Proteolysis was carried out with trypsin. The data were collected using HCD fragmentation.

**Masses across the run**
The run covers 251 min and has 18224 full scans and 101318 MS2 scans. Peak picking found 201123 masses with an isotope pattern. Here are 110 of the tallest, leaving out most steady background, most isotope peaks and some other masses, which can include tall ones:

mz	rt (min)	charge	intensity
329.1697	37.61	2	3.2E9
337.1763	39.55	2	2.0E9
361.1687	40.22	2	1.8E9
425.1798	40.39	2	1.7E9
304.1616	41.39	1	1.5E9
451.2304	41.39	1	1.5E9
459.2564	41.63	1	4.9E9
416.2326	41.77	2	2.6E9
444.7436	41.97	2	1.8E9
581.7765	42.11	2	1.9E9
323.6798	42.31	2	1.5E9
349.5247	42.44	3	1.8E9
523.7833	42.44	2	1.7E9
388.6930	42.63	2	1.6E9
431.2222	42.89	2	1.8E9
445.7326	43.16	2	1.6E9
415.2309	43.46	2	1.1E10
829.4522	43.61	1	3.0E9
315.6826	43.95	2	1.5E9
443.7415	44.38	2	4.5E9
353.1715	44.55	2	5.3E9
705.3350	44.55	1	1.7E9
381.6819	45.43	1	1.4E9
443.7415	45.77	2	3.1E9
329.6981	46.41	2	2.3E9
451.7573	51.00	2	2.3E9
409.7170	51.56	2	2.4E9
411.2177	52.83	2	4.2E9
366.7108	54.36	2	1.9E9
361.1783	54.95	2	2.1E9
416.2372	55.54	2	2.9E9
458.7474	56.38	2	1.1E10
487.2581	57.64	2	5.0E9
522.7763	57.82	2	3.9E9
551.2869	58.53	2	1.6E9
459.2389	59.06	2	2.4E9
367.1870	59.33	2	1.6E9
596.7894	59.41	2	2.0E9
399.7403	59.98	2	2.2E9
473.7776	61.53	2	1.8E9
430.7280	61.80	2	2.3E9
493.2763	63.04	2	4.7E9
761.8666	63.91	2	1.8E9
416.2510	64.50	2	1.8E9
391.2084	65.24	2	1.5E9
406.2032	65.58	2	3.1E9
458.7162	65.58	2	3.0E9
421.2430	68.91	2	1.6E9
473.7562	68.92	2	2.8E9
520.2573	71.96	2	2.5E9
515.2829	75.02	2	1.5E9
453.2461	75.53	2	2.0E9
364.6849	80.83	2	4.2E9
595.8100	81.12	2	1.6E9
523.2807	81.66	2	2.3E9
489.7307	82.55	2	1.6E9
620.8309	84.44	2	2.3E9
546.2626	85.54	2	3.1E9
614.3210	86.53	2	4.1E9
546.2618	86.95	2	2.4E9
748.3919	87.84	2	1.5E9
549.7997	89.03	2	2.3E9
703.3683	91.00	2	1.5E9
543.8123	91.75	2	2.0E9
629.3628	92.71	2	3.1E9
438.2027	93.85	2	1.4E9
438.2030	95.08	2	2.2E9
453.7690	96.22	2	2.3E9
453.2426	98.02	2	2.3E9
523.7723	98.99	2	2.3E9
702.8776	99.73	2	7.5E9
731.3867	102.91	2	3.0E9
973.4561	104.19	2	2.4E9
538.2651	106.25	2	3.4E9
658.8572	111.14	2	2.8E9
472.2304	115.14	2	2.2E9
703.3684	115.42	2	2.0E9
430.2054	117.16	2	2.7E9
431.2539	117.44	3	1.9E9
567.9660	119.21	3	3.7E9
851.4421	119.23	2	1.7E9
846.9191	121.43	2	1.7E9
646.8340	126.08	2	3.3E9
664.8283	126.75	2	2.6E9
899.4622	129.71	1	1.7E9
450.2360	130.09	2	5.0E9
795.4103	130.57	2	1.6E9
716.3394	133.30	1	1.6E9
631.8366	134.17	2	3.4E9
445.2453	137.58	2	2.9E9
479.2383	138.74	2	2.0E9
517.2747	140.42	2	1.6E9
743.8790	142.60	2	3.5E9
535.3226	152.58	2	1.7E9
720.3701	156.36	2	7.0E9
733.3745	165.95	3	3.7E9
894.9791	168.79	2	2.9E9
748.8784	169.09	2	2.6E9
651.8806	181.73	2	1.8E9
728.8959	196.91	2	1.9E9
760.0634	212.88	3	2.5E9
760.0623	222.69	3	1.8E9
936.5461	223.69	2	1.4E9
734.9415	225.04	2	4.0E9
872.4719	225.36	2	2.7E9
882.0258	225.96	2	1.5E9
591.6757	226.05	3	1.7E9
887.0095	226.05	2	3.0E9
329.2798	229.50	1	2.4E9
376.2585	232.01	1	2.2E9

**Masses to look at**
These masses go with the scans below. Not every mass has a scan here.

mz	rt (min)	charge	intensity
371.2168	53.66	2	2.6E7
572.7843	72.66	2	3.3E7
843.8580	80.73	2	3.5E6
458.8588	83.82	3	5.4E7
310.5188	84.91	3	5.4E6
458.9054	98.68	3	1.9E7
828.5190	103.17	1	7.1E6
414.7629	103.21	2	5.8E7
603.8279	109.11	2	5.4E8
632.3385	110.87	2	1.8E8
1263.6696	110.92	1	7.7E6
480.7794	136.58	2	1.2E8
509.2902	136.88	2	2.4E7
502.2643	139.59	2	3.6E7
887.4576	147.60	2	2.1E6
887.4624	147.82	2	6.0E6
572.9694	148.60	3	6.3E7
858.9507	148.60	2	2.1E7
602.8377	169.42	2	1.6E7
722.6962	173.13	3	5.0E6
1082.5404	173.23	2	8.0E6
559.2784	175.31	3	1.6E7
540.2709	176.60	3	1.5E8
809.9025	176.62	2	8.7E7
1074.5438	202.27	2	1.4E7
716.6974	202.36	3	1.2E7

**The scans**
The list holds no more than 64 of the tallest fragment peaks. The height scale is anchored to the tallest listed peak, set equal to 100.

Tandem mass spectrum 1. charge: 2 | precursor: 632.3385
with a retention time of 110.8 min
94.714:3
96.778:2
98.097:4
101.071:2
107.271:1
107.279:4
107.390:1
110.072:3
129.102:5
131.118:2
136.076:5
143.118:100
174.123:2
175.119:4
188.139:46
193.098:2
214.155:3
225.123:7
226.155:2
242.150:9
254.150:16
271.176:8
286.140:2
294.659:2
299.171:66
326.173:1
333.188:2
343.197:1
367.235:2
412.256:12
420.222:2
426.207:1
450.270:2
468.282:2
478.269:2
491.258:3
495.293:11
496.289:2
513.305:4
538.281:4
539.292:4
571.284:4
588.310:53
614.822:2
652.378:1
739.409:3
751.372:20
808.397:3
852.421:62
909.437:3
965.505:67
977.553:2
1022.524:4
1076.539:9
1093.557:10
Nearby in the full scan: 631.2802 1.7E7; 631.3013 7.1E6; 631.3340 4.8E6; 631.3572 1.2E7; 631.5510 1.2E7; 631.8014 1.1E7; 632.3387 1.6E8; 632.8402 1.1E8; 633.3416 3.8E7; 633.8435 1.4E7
Identified fragments: immonium Q = 101.071, immonium Y = 136.076, a1 = 143.118, y1 = 175.119, int QI-CO = 214.155, int QI = 242.150, a2 = 271.176, y6++ = 294.659, b2 = 299.171, y3 = 333.188, int QIT = 343.197, b3 = 412.256, y4 = 420.222, y5 = 491.258, b4-H2O = 495.293, b4 = 513.305, y10-H2O++ = 538.281, y6-NH3 = 571.284, y6 = 588.310, y7 = 751.372, y8 = 852.421, y9 = 965.505, y10-NH3 = 1076.539, y10 = 1093.557
Suggested sequence: (+57.02)-LQITYPASTGR (0.90)

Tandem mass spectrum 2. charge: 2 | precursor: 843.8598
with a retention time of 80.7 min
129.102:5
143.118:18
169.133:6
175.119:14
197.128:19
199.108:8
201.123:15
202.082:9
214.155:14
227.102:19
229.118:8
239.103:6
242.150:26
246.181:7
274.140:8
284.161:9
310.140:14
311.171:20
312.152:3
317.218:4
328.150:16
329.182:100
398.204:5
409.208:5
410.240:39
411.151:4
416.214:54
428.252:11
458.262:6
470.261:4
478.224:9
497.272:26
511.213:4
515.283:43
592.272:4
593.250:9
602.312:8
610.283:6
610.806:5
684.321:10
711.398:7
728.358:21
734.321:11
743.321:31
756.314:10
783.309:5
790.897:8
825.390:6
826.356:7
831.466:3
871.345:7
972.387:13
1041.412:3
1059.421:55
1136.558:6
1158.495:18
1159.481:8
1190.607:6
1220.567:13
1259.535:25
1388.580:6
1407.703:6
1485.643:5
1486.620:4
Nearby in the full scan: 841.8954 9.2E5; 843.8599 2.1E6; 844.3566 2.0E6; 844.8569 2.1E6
Identified fragments: y1 = 175.119, b2 = 202.082, int PET-H2O = 310.140, int PET = 328.150, b4-NH3 = 411.151, y4 = 478.224, b5-H2O = 511.213, y5 = 593.250, b6-H2O = 610.283, y13-H2O++ = 734.321, y13++ = 743.321, y6 = 756.314, y7 = 871.345, y8 = 972.387, y9-H2O = 1041.412, y9 = 1059.421, y10 = 1158.495, y11 = 1259.535, y12 = 1388.580, y13 = 1485.643
Suggested sequence: SNPETVSTDYDTSDR (0.99)

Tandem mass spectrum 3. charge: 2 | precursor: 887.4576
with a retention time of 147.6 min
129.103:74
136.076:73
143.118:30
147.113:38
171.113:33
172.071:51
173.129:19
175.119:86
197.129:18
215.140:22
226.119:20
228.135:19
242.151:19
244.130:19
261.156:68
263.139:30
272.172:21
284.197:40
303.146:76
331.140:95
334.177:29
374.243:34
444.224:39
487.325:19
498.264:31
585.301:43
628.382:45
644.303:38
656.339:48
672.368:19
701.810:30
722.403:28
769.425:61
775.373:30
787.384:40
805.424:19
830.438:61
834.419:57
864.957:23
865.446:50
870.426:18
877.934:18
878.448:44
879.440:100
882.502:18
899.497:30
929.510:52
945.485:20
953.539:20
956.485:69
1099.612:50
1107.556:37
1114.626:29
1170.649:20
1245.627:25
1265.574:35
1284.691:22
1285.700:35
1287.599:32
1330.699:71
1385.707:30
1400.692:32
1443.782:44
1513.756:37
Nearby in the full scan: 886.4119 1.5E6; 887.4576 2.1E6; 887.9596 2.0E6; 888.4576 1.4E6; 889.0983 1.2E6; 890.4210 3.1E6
Identified fragments: y1-H2O = 129.103, y1 = 147.113, y2-NH3 = 244.130, y2 = 261.156, a2 = 303.146, b2 = 331.140, y3 = 374.243, b3 = 444.224, y4 = 487.325, b10++ = 644.303, y12++ = 722.403, precursor-H2O++ = 878.448, y9 = 1114.626, b10 = 1287.599, y11 = 1330.699, b11 = 1400.692, y12 = 1443.782, b12 = 1513.756
Suggested sequence: (+57.02)-SWITDNERVEILNK (0.65)

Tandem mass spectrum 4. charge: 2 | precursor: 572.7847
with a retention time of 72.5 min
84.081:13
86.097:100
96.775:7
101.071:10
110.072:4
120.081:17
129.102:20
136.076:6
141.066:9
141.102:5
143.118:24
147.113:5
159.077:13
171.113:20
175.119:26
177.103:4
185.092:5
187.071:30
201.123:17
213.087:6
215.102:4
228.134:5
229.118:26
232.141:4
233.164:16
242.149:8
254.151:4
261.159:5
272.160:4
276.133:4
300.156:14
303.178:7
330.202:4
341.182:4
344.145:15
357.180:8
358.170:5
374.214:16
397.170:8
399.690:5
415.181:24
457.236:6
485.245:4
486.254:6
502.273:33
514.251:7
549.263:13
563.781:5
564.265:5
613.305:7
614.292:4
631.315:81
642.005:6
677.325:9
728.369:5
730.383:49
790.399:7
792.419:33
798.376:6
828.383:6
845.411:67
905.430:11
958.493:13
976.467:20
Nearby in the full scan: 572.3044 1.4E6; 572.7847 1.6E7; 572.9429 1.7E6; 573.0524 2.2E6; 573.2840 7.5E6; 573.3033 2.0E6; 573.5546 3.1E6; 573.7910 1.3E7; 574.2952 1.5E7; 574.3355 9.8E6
Identified fragments: immonium L/I = 86.097, immonium Q = 101.071, a2 = 159.077, y1 = 175.119, b2 = 187.071, int DL-CO = 201.123, int DV = 215.102, int DL = 229.118, a3 = 272.160, b3 = 300.156, y2 = 303.178, int DLD = 344.145, y6-NH3++ = 357.180, y3 = 374.214, b4-H2O = 397.170, b4 = 415.181, y4-NH3 = 485.245, a5 = 486.254, y4 = 502.273, b5 = 514.251, precursor-H2O++ = 563.781, precursor-NH3++ = 564.265, y5-H2O = 613.305, y5-NH3 = 614.292, y5 = 631.315, y6 = 730.383, y7-NH3 = 828.383, y7 = 845.411, y8 = 958.493
Suggested sequence: ADLDVEQAQR (0.99)

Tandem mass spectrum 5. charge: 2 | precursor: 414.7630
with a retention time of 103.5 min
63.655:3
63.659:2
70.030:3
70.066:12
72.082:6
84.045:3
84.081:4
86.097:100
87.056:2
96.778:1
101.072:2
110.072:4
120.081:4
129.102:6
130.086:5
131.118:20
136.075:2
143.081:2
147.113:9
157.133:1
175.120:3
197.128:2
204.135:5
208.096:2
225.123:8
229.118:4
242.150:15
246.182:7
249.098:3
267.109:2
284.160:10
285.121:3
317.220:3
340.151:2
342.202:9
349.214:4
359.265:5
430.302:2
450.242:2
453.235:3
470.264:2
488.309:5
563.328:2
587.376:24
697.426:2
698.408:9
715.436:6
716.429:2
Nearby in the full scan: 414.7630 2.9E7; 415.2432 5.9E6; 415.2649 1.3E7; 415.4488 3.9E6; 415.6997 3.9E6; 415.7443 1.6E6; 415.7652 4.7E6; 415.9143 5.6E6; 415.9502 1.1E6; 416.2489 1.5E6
Identified fragments: immonium V = 72.082, immonium E-H2O = 84.045, immonium K-NH3 = 84.081, immonium L/I = 86.097, immonium Q = 101.072, y1-H2O = 129.102, y1-NH3 = 130.086, y1 = 147.113, b2-NH3 = 225.123, int VE = 229.118, b2 = 242.150, y2 = 246.182, int VEL = 342.202, y6-H2O++ = 349.214, y3 = 359.265, b4-NH3 = 453.235, b4 = 470.264, y4 = 488.309, y5 = 587.376, y6-H2O = 697.426, y6-NH3 = 698.408, y6 = 715.436
Suggested sequence: LQVELVK (0.99)

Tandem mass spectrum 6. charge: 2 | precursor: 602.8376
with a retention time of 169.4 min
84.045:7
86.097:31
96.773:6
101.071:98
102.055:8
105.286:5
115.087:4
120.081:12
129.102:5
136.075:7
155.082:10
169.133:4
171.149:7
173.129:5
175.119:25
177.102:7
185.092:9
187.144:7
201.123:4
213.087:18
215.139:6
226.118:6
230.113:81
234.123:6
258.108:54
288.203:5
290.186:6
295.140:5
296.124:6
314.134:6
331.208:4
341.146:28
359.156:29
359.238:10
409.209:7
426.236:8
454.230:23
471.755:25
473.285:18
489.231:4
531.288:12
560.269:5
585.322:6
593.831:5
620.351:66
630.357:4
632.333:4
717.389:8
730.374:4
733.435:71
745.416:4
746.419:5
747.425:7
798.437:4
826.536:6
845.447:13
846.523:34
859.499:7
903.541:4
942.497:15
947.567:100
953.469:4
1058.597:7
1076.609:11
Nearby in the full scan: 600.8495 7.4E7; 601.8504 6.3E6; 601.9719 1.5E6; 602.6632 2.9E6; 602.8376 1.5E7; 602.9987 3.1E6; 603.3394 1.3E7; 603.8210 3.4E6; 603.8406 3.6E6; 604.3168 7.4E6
Identified fragments: immonium E-H2O = 84.045, immonium L/I = 86.097, a1 = 101.071, immonium E = 102.055, immonium F = 120.081, y1 = 175.119, int TL-CO = 187.144, int TL = 215.139, a2 = 230.113, b2 = 258.108, y2 = 288.203, b3-H2O = 341.146, b3 = 359.156, y3 = 359.238, b4-H2O = 454.230, y4 = 473.285, b5 = 585.322, precursor-H2O++ = 593.831, y5 = 620.351, y6 = 733.435, y7 = 846.523, y8 = 947.567, y9-H2O = 1058.597, y9 = 1076.609
Suggested sequence: (+57.02)-AETLLFNALR (0.85)

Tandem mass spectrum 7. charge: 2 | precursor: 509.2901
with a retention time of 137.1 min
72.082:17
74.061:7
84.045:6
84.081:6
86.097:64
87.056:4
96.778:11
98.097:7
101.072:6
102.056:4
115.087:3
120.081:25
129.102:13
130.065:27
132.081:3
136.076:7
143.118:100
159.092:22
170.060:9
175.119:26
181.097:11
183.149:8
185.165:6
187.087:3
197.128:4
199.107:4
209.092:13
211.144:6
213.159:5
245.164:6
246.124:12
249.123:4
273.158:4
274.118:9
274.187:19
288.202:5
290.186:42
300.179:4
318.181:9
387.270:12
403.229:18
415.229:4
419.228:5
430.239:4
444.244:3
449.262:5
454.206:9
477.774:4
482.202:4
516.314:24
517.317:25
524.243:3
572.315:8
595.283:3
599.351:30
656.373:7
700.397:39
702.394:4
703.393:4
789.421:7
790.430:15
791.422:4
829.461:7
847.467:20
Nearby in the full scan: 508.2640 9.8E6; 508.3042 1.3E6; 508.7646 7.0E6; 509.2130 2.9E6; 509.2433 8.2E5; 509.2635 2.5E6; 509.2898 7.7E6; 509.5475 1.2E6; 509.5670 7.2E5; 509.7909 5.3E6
Identified fragments: immonium V = 72.082, immonium T = 74.061, immonium L/I = 86.097, immonium F = 120.081, a1 = 143.118, y1 = 175.119, int TP-H2O = 181.097, int LV-CO = 185.165, int TP = 199.107, int LV = 213.159, int FT = 249.123, y2 = 274.187, a2 = 290.186, y5++ = 300.179, b2 = 318.181, y3 = 387.270, y7-H2O++ = 415.229, b3 = 419.228, y5 = 599.351, y6 = 700.397, y7-H2O = 829.461, y7 = 847.467
Suggested sequence: (+57.02)-LFTPDLVR (0.85)

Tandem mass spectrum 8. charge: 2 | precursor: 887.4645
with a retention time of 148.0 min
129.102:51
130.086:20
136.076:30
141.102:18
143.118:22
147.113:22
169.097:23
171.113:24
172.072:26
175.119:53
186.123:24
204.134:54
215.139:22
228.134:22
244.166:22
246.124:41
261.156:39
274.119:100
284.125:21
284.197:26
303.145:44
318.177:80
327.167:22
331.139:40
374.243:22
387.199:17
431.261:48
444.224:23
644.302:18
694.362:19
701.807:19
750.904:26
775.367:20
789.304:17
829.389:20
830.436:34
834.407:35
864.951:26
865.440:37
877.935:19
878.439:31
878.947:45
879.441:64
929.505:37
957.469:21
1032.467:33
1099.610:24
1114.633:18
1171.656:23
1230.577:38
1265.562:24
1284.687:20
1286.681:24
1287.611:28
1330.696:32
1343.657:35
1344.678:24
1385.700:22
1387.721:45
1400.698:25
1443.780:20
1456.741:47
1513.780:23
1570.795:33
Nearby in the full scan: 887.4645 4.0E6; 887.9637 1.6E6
Identified fragments: y1-H2O = 186.123, y1 = 204.134, a2 = 246.124, b2 = 274.119, y2 = 318.177, b3 = 387.199, y3 = 431.261, y11++ = 694.362, y12++ = 750.904, precursor-NH3++ = 878.947, precursor-NH3++ iso1 = 879.441, y9 = 1171.656, b10 = 1230.577, y10 = 1286.681, b11 = 1343.657, y11 = 1387.721, b12 = 1456.741, b13 = 1570.795
Suggested sequence: SWITDNERVEILNK(+57.02) (0.25) or SWITD(+57.02)NERVEILNK (0.15) or SWITDNE(+57.02)RVEILNK (0.15) or SWITDNERVE(+57.02)ILNK (0.15)
The peaks do not settle the modification site.

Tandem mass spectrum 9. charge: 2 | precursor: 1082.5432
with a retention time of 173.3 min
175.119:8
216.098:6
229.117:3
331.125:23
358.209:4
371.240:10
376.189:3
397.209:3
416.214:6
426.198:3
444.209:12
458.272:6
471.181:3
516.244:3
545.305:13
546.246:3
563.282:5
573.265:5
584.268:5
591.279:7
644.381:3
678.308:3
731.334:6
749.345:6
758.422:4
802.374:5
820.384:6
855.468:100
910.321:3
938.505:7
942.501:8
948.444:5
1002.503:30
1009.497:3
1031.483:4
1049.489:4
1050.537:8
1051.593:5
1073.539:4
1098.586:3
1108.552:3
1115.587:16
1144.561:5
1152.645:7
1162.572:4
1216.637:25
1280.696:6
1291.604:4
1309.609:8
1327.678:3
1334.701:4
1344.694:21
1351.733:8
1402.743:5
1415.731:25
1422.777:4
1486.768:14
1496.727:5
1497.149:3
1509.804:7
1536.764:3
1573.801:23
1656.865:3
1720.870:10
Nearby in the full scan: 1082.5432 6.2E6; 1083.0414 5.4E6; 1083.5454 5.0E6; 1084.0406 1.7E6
Identified fragments: y1 = 175.119, y3 = 371.240, y4 = 458.272, y5 = 545.305, y8 = 758.422, y9 = 855.468, y10-CH4SO = 938.505, y10 = 1002.503, y11-CH4SO = 1051.593, y11 = 1115.587, b11-NH3 = 1144.561, y12-CH4SO = 1152.645, y12 = 1216.637, y13-CH4SO = 1280.696, y13-NH3 = 1327.678, y13 = 1344.694, y14-CH4SO = 1351.733, y14 = 1415.731, y15-CH4SO = 1422.777, y15 = 1486.768
Suggested sequence: SEEIFAAAQTLM(+15.99)PGGVSSPVR isolated at M+1 (0.99)

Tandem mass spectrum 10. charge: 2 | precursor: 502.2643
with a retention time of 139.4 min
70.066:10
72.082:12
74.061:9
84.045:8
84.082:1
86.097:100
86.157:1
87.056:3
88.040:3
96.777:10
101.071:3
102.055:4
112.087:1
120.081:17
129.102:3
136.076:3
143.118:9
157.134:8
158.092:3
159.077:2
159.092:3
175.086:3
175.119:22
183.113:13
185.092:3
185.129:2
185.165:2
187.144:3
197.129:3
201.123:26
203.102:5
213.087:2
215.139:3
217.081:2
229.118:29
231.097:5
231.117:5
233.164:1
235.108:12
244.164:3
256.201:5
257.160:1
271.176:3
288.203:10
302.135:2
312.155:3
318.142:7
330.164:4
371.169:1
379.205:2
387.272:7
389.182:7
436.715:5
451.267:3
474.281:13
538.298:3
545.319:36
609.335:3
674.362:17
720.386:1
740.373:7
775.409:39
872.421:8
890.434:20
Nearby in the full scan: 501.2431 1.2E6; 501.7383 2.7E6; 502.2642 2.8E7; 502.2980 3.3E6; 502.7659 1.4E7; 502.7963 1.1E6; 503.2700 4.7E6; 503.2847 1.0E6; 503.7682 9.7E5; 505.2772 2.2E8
Identified fragments: immonium T = 74.061, immonium E-H2O = 84.045, immonium L/I = 86.097, immonium D = 88.040, immonium E = 102.055, immonium R-NH3 = 112.087, y1-NH3 = 158.092, immonium W = 159.092, y1 = 175.119, a2 = 201.123, int TE-CO = 203.102, int TE-H2O = 213.087, int DT = 217.081, b2 = 229.118, int TE = 231.097, y2-NH3 = 271.176, y2 = 288.203, int TEA = 302.135, b3-H2O = 312.155, b3 = 330.164, y6-H2O++ = 379.205, y7-H2O++ = 436.715, y3 = 474.281, y4 = 545.319, y5 = 674.362, y6 = 775.409, y7-H2O = 872.421, y7 = 890.434
Suggested sequence: LDTEAWLR (0.99)

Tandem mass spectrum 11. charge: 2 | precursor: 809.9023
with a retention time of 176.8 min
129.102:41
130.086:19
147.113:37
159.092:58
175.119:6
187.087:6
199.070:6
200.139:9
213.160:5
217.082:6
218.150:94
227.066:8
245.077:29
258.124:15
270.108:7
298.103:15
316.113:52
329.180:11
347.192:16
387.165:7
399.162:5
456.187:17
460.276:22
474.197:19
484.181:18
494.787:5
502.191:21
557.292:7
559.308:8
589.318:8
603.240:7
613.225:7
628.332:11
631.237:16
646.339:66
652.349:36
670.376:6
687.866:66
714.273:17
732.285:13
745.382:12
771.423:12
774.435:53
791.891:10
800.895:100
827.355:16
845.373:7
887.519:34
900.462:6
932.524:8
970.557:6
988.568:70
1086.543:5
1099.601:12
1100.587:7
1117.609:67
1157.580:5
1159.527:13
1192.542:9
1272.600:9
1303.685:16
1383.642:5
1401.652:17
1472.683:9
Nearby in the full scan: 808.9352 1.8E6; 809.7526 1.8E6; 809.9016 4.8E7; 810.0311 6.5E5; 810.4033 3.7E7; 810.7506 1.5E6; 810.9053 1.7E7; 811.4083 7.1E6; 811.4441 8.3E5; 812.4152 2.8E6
Identified fragments: y1-H2O = 129.102, y1-NH3 = 130.086, y1 = 147.113, immonium W = 159.092, y2-H2O = 200.139, a2 = 217.082, y2 = 218.150, b2-H2O = 227.066, b2 = 245.077, int AW = 258.124, b3-H2O = 298.103, b3 = 316.113, y3-H2O = 329.180, y3 = 347.192, int AWE = 387.165, y4 = 460.276, a4 = 474.197, b4-H2O = 484.181, y9++ = 494.787, b4 = 502.191, y10++ = 559.308, y5 = 589.318, a5 = 603.240, b5-H2O = 613.225, y6-H2O = 628.332, b5 = 631.237, y6 = 646.339, y11++ = 652.349, y12++ = 687.866, b6-H2O = 714.273, b6 = 732.285, y13++ = 745.382, y7 = 774.435, precursor-H2O++ = 800.895, b7-H2O = 827.355, b7 = 845.373, y8 = 887.519, y9-H2O = 970.557, y9 = 988.568, y10-H2O = 1099.601, y10-NH3 = 1100.587, y10 = 1117.609, b10 = 1159.527, b11 = 1272.600, y11 = 1303.685, b12-H2O = 1383.642, b12 = 1401.652, b13 = 1472.683
Suggested sequence: EDAWETLKGELEAK (0.99)

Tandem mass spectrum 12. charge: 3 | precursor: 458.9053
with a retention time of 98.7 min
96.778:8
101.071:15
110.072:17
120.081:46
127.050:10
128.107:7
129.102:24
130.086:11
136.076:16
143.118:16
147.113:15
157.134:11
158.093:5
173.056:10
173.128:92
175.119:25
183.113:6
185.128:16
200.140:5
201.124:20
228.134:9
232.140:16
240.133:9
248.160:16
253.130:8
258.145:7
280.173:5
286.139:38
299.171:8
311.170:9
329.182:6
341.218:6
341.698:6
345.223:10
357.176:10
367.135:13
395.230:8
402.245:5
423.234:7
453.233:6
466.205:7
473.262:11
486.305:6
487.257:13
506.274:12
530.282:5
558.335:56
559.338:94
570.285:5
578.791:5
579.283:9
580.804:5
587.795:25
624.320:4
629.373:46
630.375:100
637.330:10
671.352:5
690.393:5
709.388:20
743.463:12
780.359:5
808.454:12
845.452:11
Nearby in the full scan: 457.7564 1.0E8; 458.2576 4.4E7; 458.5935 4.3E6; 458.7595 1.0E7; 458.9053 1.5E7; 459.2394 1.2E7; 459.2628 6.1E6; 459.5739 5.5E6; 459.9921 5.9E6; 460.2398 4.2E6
Identified fragments: immonium H = 110.072, immonium F = 120.081, y1-H2O = 129.102, y1-NH3 = 130.086, y1 = 147.113, a2 = 173.128, b2-H2O = 183.113, b2 = 201.124, y2 = 248.160, int DNH = 367.135, y3 = 395.230, precursor-NH3+++ = 453.233, int VDNH = 466.205, y8++ = 473.262, y9++ = 530.282, y10-H2O++ = 578.791, y10-NH3++ = 579.283, y10++ = 587.795, y11++ = 637.330, y6 = 709.388, y7 = 808.454
Suggested sequence: TVDNHVSNIFTK (0.99)

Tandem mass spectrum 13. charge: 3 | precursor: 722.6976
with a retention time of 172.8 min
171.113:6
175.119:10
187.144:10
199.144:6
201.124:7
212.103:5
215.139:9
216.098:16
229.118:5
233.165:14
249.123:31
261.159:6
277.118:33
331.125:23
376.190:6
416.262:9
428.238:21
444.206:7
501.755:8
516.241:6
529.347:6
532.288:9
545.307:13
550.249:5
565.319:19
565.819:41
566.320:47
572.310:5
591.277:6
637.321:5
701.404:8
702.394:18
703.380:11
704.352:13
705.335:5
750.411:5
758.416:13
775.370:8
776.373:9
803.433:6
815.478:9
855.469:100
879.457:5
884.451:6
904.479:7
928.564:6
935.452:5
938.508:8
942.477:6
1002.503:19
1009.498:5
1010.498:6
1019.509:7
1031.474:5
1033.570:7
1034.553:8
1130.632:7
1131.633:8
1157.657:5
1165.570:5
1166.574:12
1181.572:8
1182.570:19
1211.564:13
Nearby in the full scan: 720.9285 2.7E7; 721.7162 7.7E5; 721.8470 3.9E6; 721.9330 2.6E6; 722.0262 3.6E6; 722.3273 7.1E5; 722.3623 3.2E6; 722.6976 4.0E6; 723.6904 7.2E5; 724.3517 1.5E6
Identified fragments: y1 = 175.119, int PGG = 212.103, y9++ = 428.238, y10++ = 501.755, y5 = 545.307, y8 = 758.416, y9 = 855.469, y10-CH4SO = 938.508, y10 = 1002.503, b10-NH3 = 1031.474
Suggested sequence: SEEIFAAAQTLM(+15.99)PGGVSSPVR isolated at M+3 (0.75) or SEEIFAAAQ(+0.98)TLM(+15.99)PGGVSSPVR isolated at M+2 (0.15)
Either deamidation, or the instrument picked a heavier isotope.

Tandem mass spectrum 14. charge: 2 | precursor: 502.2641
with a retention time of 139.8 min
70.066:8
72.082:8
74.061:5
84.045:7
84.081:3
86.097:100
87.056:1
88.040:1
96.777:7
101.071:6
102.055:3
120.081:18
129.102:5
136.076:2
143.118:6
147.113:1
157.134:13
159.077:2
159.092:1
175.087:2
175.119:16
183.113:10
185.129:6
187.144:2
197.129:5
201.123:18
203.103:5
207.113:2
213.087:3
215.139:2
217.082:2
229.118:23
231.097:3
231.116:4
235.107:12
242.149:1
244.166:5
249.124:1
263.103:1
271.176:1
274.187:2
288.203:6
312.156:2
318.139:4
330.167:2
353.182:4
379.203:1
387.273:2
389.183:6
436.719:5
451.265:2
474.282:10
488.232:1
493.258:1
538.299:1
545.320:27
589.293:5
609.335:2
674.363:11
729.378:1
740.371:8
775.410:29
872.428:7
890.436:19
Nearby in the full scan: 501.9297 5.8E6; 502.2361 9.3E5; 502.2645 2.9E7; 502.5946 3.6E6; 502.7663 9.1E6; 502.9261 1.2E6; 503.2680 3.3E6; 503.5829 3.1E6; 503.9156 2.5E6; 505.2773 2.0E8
The same precursor as scan 10 and at about the same time. The peaks in common include that scan's b3, y1, y2, y3, y4, y5, y6 and y7.
Identified fragments: immonium T = 74.061, immonium E-H2O = 84.045, immonium L/I = 86.097, immonium D = 88.040, immonium E = 102.055, immonium W = 159.092, y1 = 175.119, a2 = 201.123, int TE-CO = 203.103, int TE-H2O = 213.087, int DT = 217.082, b2 = 229.118, int TE = 231.097, y2-NH3 = 271.176, y2 = 288.203, b3-H2O = 312.156, b3 = 330.167, y6-H2O++ = 379.203, y7-H2O++ = 436.719, y3 = 474.282, precursor-H2O++ = 493.258, y4 = 545.320, y5 = 674.363, y6 = 775.410, y7-H2O = 872.428, y7 = 890.436
Suggested sequence: LDTEAWLR (0.99)

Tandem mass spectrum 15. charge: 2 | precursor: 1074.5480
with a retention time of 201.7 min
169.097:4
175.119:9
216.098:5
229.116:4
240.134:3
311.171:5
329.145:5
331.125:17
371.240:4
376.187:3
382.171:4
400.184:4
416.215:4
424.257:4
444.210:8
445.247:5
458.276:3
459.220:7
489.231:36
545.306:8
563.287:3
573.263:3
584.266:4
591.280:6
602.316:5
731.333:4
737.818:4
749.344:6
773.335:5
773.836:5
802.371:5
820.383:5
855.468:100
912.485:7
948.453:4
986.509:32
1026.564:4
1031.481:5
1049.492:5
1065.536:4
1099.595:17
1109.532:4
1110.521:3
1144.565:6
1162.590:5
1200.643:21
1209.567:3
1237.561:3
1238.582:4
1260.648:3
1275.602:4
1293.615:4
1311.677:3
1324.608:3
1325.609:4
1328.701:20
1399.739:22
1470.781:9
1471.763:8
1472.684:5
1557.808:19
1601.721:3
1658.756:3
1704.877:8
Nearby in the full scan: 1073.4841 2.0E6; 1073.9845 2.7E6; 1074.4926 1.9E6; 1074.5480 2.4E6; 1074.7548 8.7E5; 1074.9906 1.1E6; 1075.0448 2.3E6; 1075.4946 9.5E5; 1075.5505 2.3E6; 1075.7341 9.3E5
Identified fragments: y1 = 175.119, int PGGV = 311.171, y3 = 371.240, y4 = 458.276, y5 = 545.306, y9 = 855.468, y10 = 986.509, precursor-NH3++ = 1065.536, y11 = 1099.595, y12 = 1200.643, b12-NH3 = 1275.602, y13-NH3 = 1311.677, y13 = 1328.701, y14 = 1399.739, y15 = 1470.781
Suggested sequence: SEEIFAAAQTLMPGGVSSPVR isolated at M+1 (0.99)

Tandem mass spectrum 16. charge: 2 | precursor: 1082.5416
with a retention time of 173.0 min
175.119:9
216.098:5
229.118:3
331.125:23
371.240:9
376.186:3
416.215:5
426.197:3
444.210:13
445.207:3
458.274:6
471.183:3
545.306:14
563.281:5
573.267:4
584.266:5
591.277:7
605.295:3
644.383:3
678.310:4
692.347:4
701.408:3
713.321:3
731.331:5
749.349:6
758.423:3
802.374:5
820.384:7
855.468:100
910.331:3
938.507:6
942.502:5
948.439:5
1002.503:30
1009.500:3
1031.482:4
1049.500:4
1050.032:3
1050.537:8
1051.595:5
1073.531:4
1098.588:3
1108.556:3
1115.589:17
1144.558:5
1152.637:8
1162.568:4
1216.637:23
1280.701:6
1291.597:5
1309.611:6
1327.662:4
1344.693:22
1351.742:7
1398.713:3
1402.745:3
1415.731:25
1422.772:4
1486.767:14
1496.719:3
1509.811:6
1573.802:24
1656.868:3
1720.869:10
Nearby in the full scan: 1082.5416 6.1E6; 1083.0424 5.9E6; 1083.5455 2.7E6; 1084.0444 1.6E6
Identified fragments: y1 = 175.119, y3 = 371.240, y4 = 458.274, y5 = 545.306, y8 = 758.423, y9 = 855.468, y10-CH4SO = 938.507, y10 = 1002.503, y11-CH4SO = 1051.595, precursor-NH3++ = 1073.531, y11 = 1115.589, b11-NH3 = 1144.558, y12-CH4SO = 1152.637, y12 = 1216.637, y13-CH4SO = 1280.701, b12-NH3 = 1291.597, y13-NH3 = 1327.662, y13 = 1344.693, y14-CH4SO = 1351.742, y14-NH3 = 1398.713, y14 = 1415.731, y15-CH4SO = 1422.772, y15 = 1486.767
Suggested sequence: SEEIFAAAQTLM(+15.99)PGGVSSPVR isolated at M+1 (0.99)

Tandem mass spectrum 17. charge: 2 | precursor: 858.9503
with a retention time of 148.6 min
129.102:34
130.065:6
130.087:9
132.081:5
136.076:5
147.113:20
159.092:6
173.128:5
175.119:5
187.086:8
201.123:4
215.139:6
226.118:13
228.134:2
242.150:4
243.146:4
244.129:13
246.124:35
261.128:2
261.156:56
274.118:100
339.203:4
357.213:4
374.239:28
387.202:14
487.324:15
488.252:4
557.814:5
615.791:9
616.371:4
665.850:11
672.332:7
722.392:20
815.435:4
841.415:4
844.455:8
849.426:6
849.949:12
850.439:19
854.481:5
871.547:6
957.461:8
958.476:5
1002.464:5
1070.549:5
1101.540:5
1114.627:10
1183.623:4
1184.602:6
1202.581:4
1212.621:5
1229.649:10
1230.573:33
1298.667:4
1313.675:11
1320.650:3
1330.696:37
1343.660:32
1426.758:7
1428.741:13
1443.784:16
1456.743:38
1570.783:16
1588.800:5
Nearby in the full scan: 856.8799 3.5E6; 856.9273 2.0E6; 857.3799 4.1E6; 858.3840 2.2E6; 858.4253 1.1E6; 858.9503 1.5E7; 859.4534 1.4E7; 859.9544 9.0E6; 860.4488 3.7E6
Identified fragments: y1-H2O = 129.102, y1-NH3 = 130.087, y1 = 147.113, immonium W = 159.092, int IT = 215.139, int LN = 228.134, y2-H2O = 243.146, y2-NH3 = 244.129, a2 = 246.124, y2 = 261.156, b2 = 274.118, y3-NH3 = 357.213, y3 = 374.239, b3 = 387.202, y4 = 487.324, b4 = 488.252, y9++ = 557.814, b10++ = 615.791, y5 = 616.371, y11++ = 665.850, b11++ = 672.332, y12++ = 722.392, y13++ = 815.435, precursor-H2O++ = 849.949, precursor-NH3++ = 850.439, b8 = 1002.464, b9 = 1101.540, y9 = 1114.627, a10 = 1202.581, y10-NH3 = 1212.621, y10 = 1229.649, b10 = 1230.573, y11-NH3 = 1313.675, y11 = 1330.696, b11 = 1343.660, y12-NH3 = 1426.758, a12 = 1428.741, y12 = 1443.784, b12 = 1456.743, b13 = 1570.783
Suggested sequence: SWITDNERVEILNK (0.99)

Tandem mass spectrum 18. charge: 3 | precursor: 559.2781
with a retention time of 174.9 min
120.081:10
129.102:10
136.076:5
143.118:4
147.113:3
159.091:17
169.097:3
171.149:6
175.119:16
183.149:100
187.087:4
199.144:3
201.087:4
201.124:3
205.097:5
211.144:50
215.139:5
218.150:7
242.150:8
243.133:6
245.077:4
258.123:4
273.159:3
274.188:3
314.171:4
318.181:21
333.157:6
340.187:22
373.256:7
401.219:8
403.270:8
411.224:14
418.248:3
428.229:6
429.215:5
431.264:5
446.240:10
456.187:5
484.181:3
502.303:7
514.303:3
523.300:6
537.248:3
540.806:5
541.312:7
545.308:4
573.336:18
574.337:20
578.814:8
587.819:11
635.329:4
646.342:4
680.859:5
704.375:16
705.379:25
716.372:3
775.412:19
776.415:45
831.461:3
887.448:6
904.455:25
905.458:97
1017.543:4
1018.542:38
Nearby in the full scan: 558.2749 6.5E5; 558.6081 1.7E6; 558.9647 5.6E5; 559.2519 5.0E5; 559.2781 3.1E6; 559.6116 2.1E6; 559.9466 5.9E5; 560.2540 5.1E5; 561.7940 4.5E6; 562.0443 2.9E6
Identified fragments: y1-H2O = 129.102, y1 = 147.113, immonium W = 159.091, y2-NH3 = 201.124, y2 = 218.150, b2 = 245.077, b4-H2O = 484.181, y9++ = 523.300, y10-H2O++ = 578.814, y10++ = 587.819, y6 = 646.342, y11++ = 680.859, y12++ = 716.372, y7 = 831.461
Suggested sequence: EDAWETLK(+57.02)GELEAK (0.30) or EDAWETLKGE(+57.02)LEAK (0.05)
The peaks do not settle the modification site.

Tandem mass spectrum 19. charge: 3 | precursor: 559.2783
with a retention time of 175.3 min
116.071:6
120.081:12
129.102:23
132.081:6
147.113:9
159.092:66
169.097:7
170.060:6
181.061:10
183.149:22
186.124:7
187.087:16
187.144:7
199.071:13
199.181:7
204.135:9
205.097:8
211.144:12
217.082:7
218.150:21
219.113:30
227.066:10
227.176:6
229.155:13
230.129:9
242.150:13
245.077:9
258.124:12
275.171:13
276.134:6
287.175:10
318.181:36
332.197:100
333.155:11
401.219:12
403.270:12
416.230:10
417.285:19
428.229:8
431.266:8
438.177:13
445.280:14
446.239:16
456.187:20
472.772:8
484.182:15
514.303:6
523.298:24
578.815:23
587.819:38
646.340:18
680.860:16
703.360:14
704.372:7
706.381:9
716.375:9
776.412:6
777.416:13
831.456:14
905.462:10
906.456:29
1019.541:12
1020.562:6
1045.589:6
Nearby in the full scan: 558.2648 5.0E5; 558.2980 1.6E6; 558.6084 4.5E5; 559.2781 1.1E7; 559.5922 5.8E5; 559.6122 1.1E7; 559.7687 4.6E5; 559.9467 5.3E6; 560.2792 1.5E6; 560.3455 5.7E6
Identified fragments: y1-H2O = 129.102, y1 = 147.113, immonium W = 159.092, a2 = 217.082, y2 = 218.150, b2-H2O = 227.066, b2 = 245.077, y7++ = 416.230, y8++ = 472.772, b4-H2O = 484.182, y9++ = 523.298, y10-H2O++ = 578.815, y10++ = 587.819, y5 = 646.340, y11++ = 680.860, y6 = 703.360, y12++ = 716.375, y7 = 831.456, y9 = 1045.589
Suggested sequence: EDAWETLKGELE(+57.02)AK (0.30) or EDAWETLKGE(+57.02)LEAK (0.30) or EDAWETLK(+57.02)GELEAK (0.05) or EDAWETLKGELEAK(+57.02) (0.05)
The peaks do not settle the modification site.

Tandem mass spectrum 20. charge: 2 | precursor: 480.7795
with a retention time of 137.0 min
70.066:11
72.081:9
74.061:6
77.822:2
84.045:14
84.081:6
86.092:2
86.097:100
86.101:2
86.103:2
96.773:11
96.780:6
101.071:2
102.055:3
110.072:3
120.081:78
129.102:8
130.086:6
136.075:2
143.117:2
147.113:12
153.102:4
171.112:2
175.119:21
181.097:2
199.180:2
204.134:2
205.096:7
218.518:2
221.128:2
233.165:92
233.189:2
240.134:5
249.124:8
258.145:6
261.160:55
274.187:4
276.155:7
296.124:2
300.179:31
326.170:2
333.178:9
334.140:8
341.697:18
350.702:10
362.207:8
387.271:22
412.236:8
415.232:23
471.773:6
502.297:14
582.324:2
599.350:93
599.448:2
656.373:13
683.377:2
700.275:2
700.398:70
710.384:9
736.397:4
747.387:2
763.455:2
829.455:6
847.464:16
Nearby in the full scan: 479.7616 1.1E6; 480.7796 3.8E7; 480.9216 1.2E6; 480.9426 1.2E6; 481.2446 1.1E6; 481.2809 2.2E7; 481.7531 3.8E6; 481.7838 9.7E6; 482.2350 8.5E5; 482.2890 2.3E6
Relative to scan 7, the neutral mass is about 57.02 Da lighter. Shared peaks include that scan's y1, y2, y3, y5, y5++, y6 and y7. Moved by the same mass: scan 7's b2 to 261.160, b3 to 362.207.
Identified fragments: immonium P = 70.066, immonium V = 72.081, immonium T = 74.061, immonium L/I = 86.097, immonium F = 120.081, y1 = 175.119, int FT-CO = 221.128, a2 = 233.165, int FT = 249.124, b2 = 261.160, y2 = 274.187, y5++ = 300.179, int PDL = 326.170, y6-H2O++ = 341.697, y6++ = 350.702, b3 = 362.207, y3 = 387.271, y7-H2O++ = 415.232, precursor-H2O++ = 471.773, y4 = 502.297, y5-NH3 = 582.324, y5 = 599.350, y6-NH3 = 683.377, y6 = 700.398, y7-H2O = 829.455, y7 = 847.464
Suggested sequence: LFTPDLVR (0.99)

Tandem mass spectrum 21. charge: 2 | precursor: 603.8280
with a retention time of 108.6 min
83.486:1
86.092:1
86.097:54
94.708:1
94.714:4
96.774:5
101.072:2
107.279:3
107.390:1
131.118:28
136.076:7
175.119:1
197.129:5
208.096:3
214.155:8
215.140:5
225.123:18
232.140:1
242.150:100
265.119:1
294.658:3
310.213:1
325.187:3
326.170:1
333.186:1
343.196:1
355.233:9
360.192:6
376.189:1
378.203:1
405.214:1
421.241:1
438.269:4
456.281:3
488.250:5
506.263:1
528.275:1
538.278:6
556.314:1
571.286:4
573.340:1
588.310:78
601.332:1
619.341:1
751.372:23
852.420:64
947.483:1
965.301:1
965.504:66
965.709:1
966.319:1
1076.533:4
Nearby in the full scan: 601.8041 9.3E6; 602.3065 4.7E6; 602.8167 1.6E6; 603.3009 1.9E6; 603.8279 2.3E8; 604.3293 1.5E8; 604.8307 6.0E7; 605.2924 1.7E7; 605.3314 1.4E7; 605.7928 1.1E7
Relative to scan 1, this peptide measures about 57.02 Da lighter. Recurring here: scan 1's y1, y3, y6, y6++, y7, y8 and y9. Shifted by that mass: that scan's b2 to 242.150, b3 to 355.233, b4 to 456.281.
Identified fragments: immonium L/I = 86.097, immonium Q = 101.072, immonium Y = 136.076, y1 = 175.119, int IT-H2O = 197.129, a2 = 214.155, int IT = 215.140, b2-NH3 = 225.123, y2 = 232.140, b2 = 242.150, int TY = 265.119, y6++ = 294.658, int QIT-H2O = 325.187, y3 = 333.186, int QIT = 343.196, b3 = 355.233, int ITY-H2O = 360.192, y7++ = 376.189, int ITY = 378.203, b4-H2O = 438.269, b4 = 456.281, int QITY = 506.263, y10-H2O++ = 538.278, y6-NH3 = 571.286, y6 = 588.310, b5-H2O = 601.332, b5 = 619.341, y7 = 751.372, y8 = 852.420, y9 = 965.504, y10-NH3 = 1076.533
Suggested sequence: LQITYPASTGR (0.99)

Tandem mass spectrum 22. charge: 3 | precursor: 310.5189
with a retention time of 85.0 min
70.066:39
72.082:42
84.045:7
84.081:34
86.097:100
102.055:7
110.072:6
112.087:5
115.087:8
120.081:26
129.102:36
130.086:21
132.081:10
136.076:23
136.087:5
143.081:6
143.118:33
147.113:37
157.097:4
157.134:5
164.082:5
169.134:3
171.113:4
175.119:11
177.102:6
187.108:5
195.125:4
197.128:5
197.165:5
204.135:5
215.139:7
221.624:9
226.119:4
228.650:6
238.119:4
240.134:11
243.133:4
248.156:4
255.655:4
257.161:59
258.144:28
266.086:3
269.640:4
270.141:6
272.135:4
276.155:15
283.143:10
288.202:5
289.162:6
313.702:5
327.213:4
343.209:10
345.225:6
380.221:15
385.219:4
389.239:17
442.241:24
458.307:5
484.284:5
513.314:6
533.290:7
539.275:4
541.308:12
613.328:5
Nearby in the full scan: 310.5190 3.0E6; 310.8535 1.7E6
Identified fragments: immonium V = 72.082, immonium E-H2O = 84.045, immonium K-NH3 = 84.081, immonium L/I = 86.097, immonium E = 102.055, immonium R-NH3 = 112.087, y1-H2O = 129.102, y1-NH3 = 130.086, a2 = 143.118, y1 = 147.113, b2 = 171.113, y3++ = 195.125, int LE-CO = 215.139, b4++ = 221.624, int LE = 243.133, y2-H2O = 258.144, int RD = 272.135, y2 = 276.155, b3 = 327.213, y6++ = 380.221, int LRD = 385.219, y3 = 389.239, b4 = 442.241, a5 = 513.314, b5 = 541.308
Suggested sequence: GLRDVLEK (0.99)

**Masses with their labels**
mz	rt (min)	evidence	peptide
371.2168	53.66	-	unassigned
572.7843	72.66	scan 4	ADLDVEQAQR
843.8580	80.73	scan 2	SNPETVSTDYDTSDR
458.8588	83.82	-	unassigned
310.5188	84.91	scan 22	GLRDVLEK
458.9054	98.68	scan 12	TVDNHVSNIFTK
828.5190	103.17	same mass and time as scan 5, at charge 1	LQVELVK
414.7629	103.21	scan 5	LQVELVK
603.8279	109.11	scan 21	LQITYPASTGR
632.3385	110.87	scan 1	(+57.02)-LQITYPASTGR
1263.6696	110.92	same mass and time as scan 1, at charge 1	(+57.02)-LQITYPASTGR
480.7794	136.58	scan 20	LFTPDLVR
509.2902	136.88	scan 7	(+57.02)-LFTPDLVR
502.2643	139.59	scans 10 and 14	LDTEAWLR
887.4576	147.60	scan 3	(+57.02)-SWITDNERVEILNK (uncertain)
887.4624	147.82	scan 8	SWITDNERVEILNK(+57.02) (only a guess)
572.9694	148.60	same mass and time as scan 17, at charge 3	SWITDNERVEILNK
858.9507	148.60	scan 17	SWITDNERVEILNK
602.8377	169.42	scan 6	(+57.02)-AETLLFNALR
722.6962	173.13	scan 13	SEEIFAAAQTLM(+15.99)PGGVSSPVR isolated at M+3 (uncertain)
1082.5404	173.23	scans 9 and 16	SEEIFAAAQTLM(+15.99)PGGVSSPVR isolated at M+1
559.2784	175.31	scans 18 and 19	EDAWETLK(+57.02)GELEAK (only a guess)
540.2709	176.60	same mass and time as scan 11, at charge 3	EDAWETLKGELEAK
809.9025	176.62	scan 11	EDAWETLKGELEAK
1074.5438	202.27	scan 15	SEEIFAAAQTLMPGGVSSPVR isolated at M+1
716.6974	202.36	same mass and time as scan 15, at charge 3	SEEIFAAAQTLMPGGVSSPVR isolated at M+1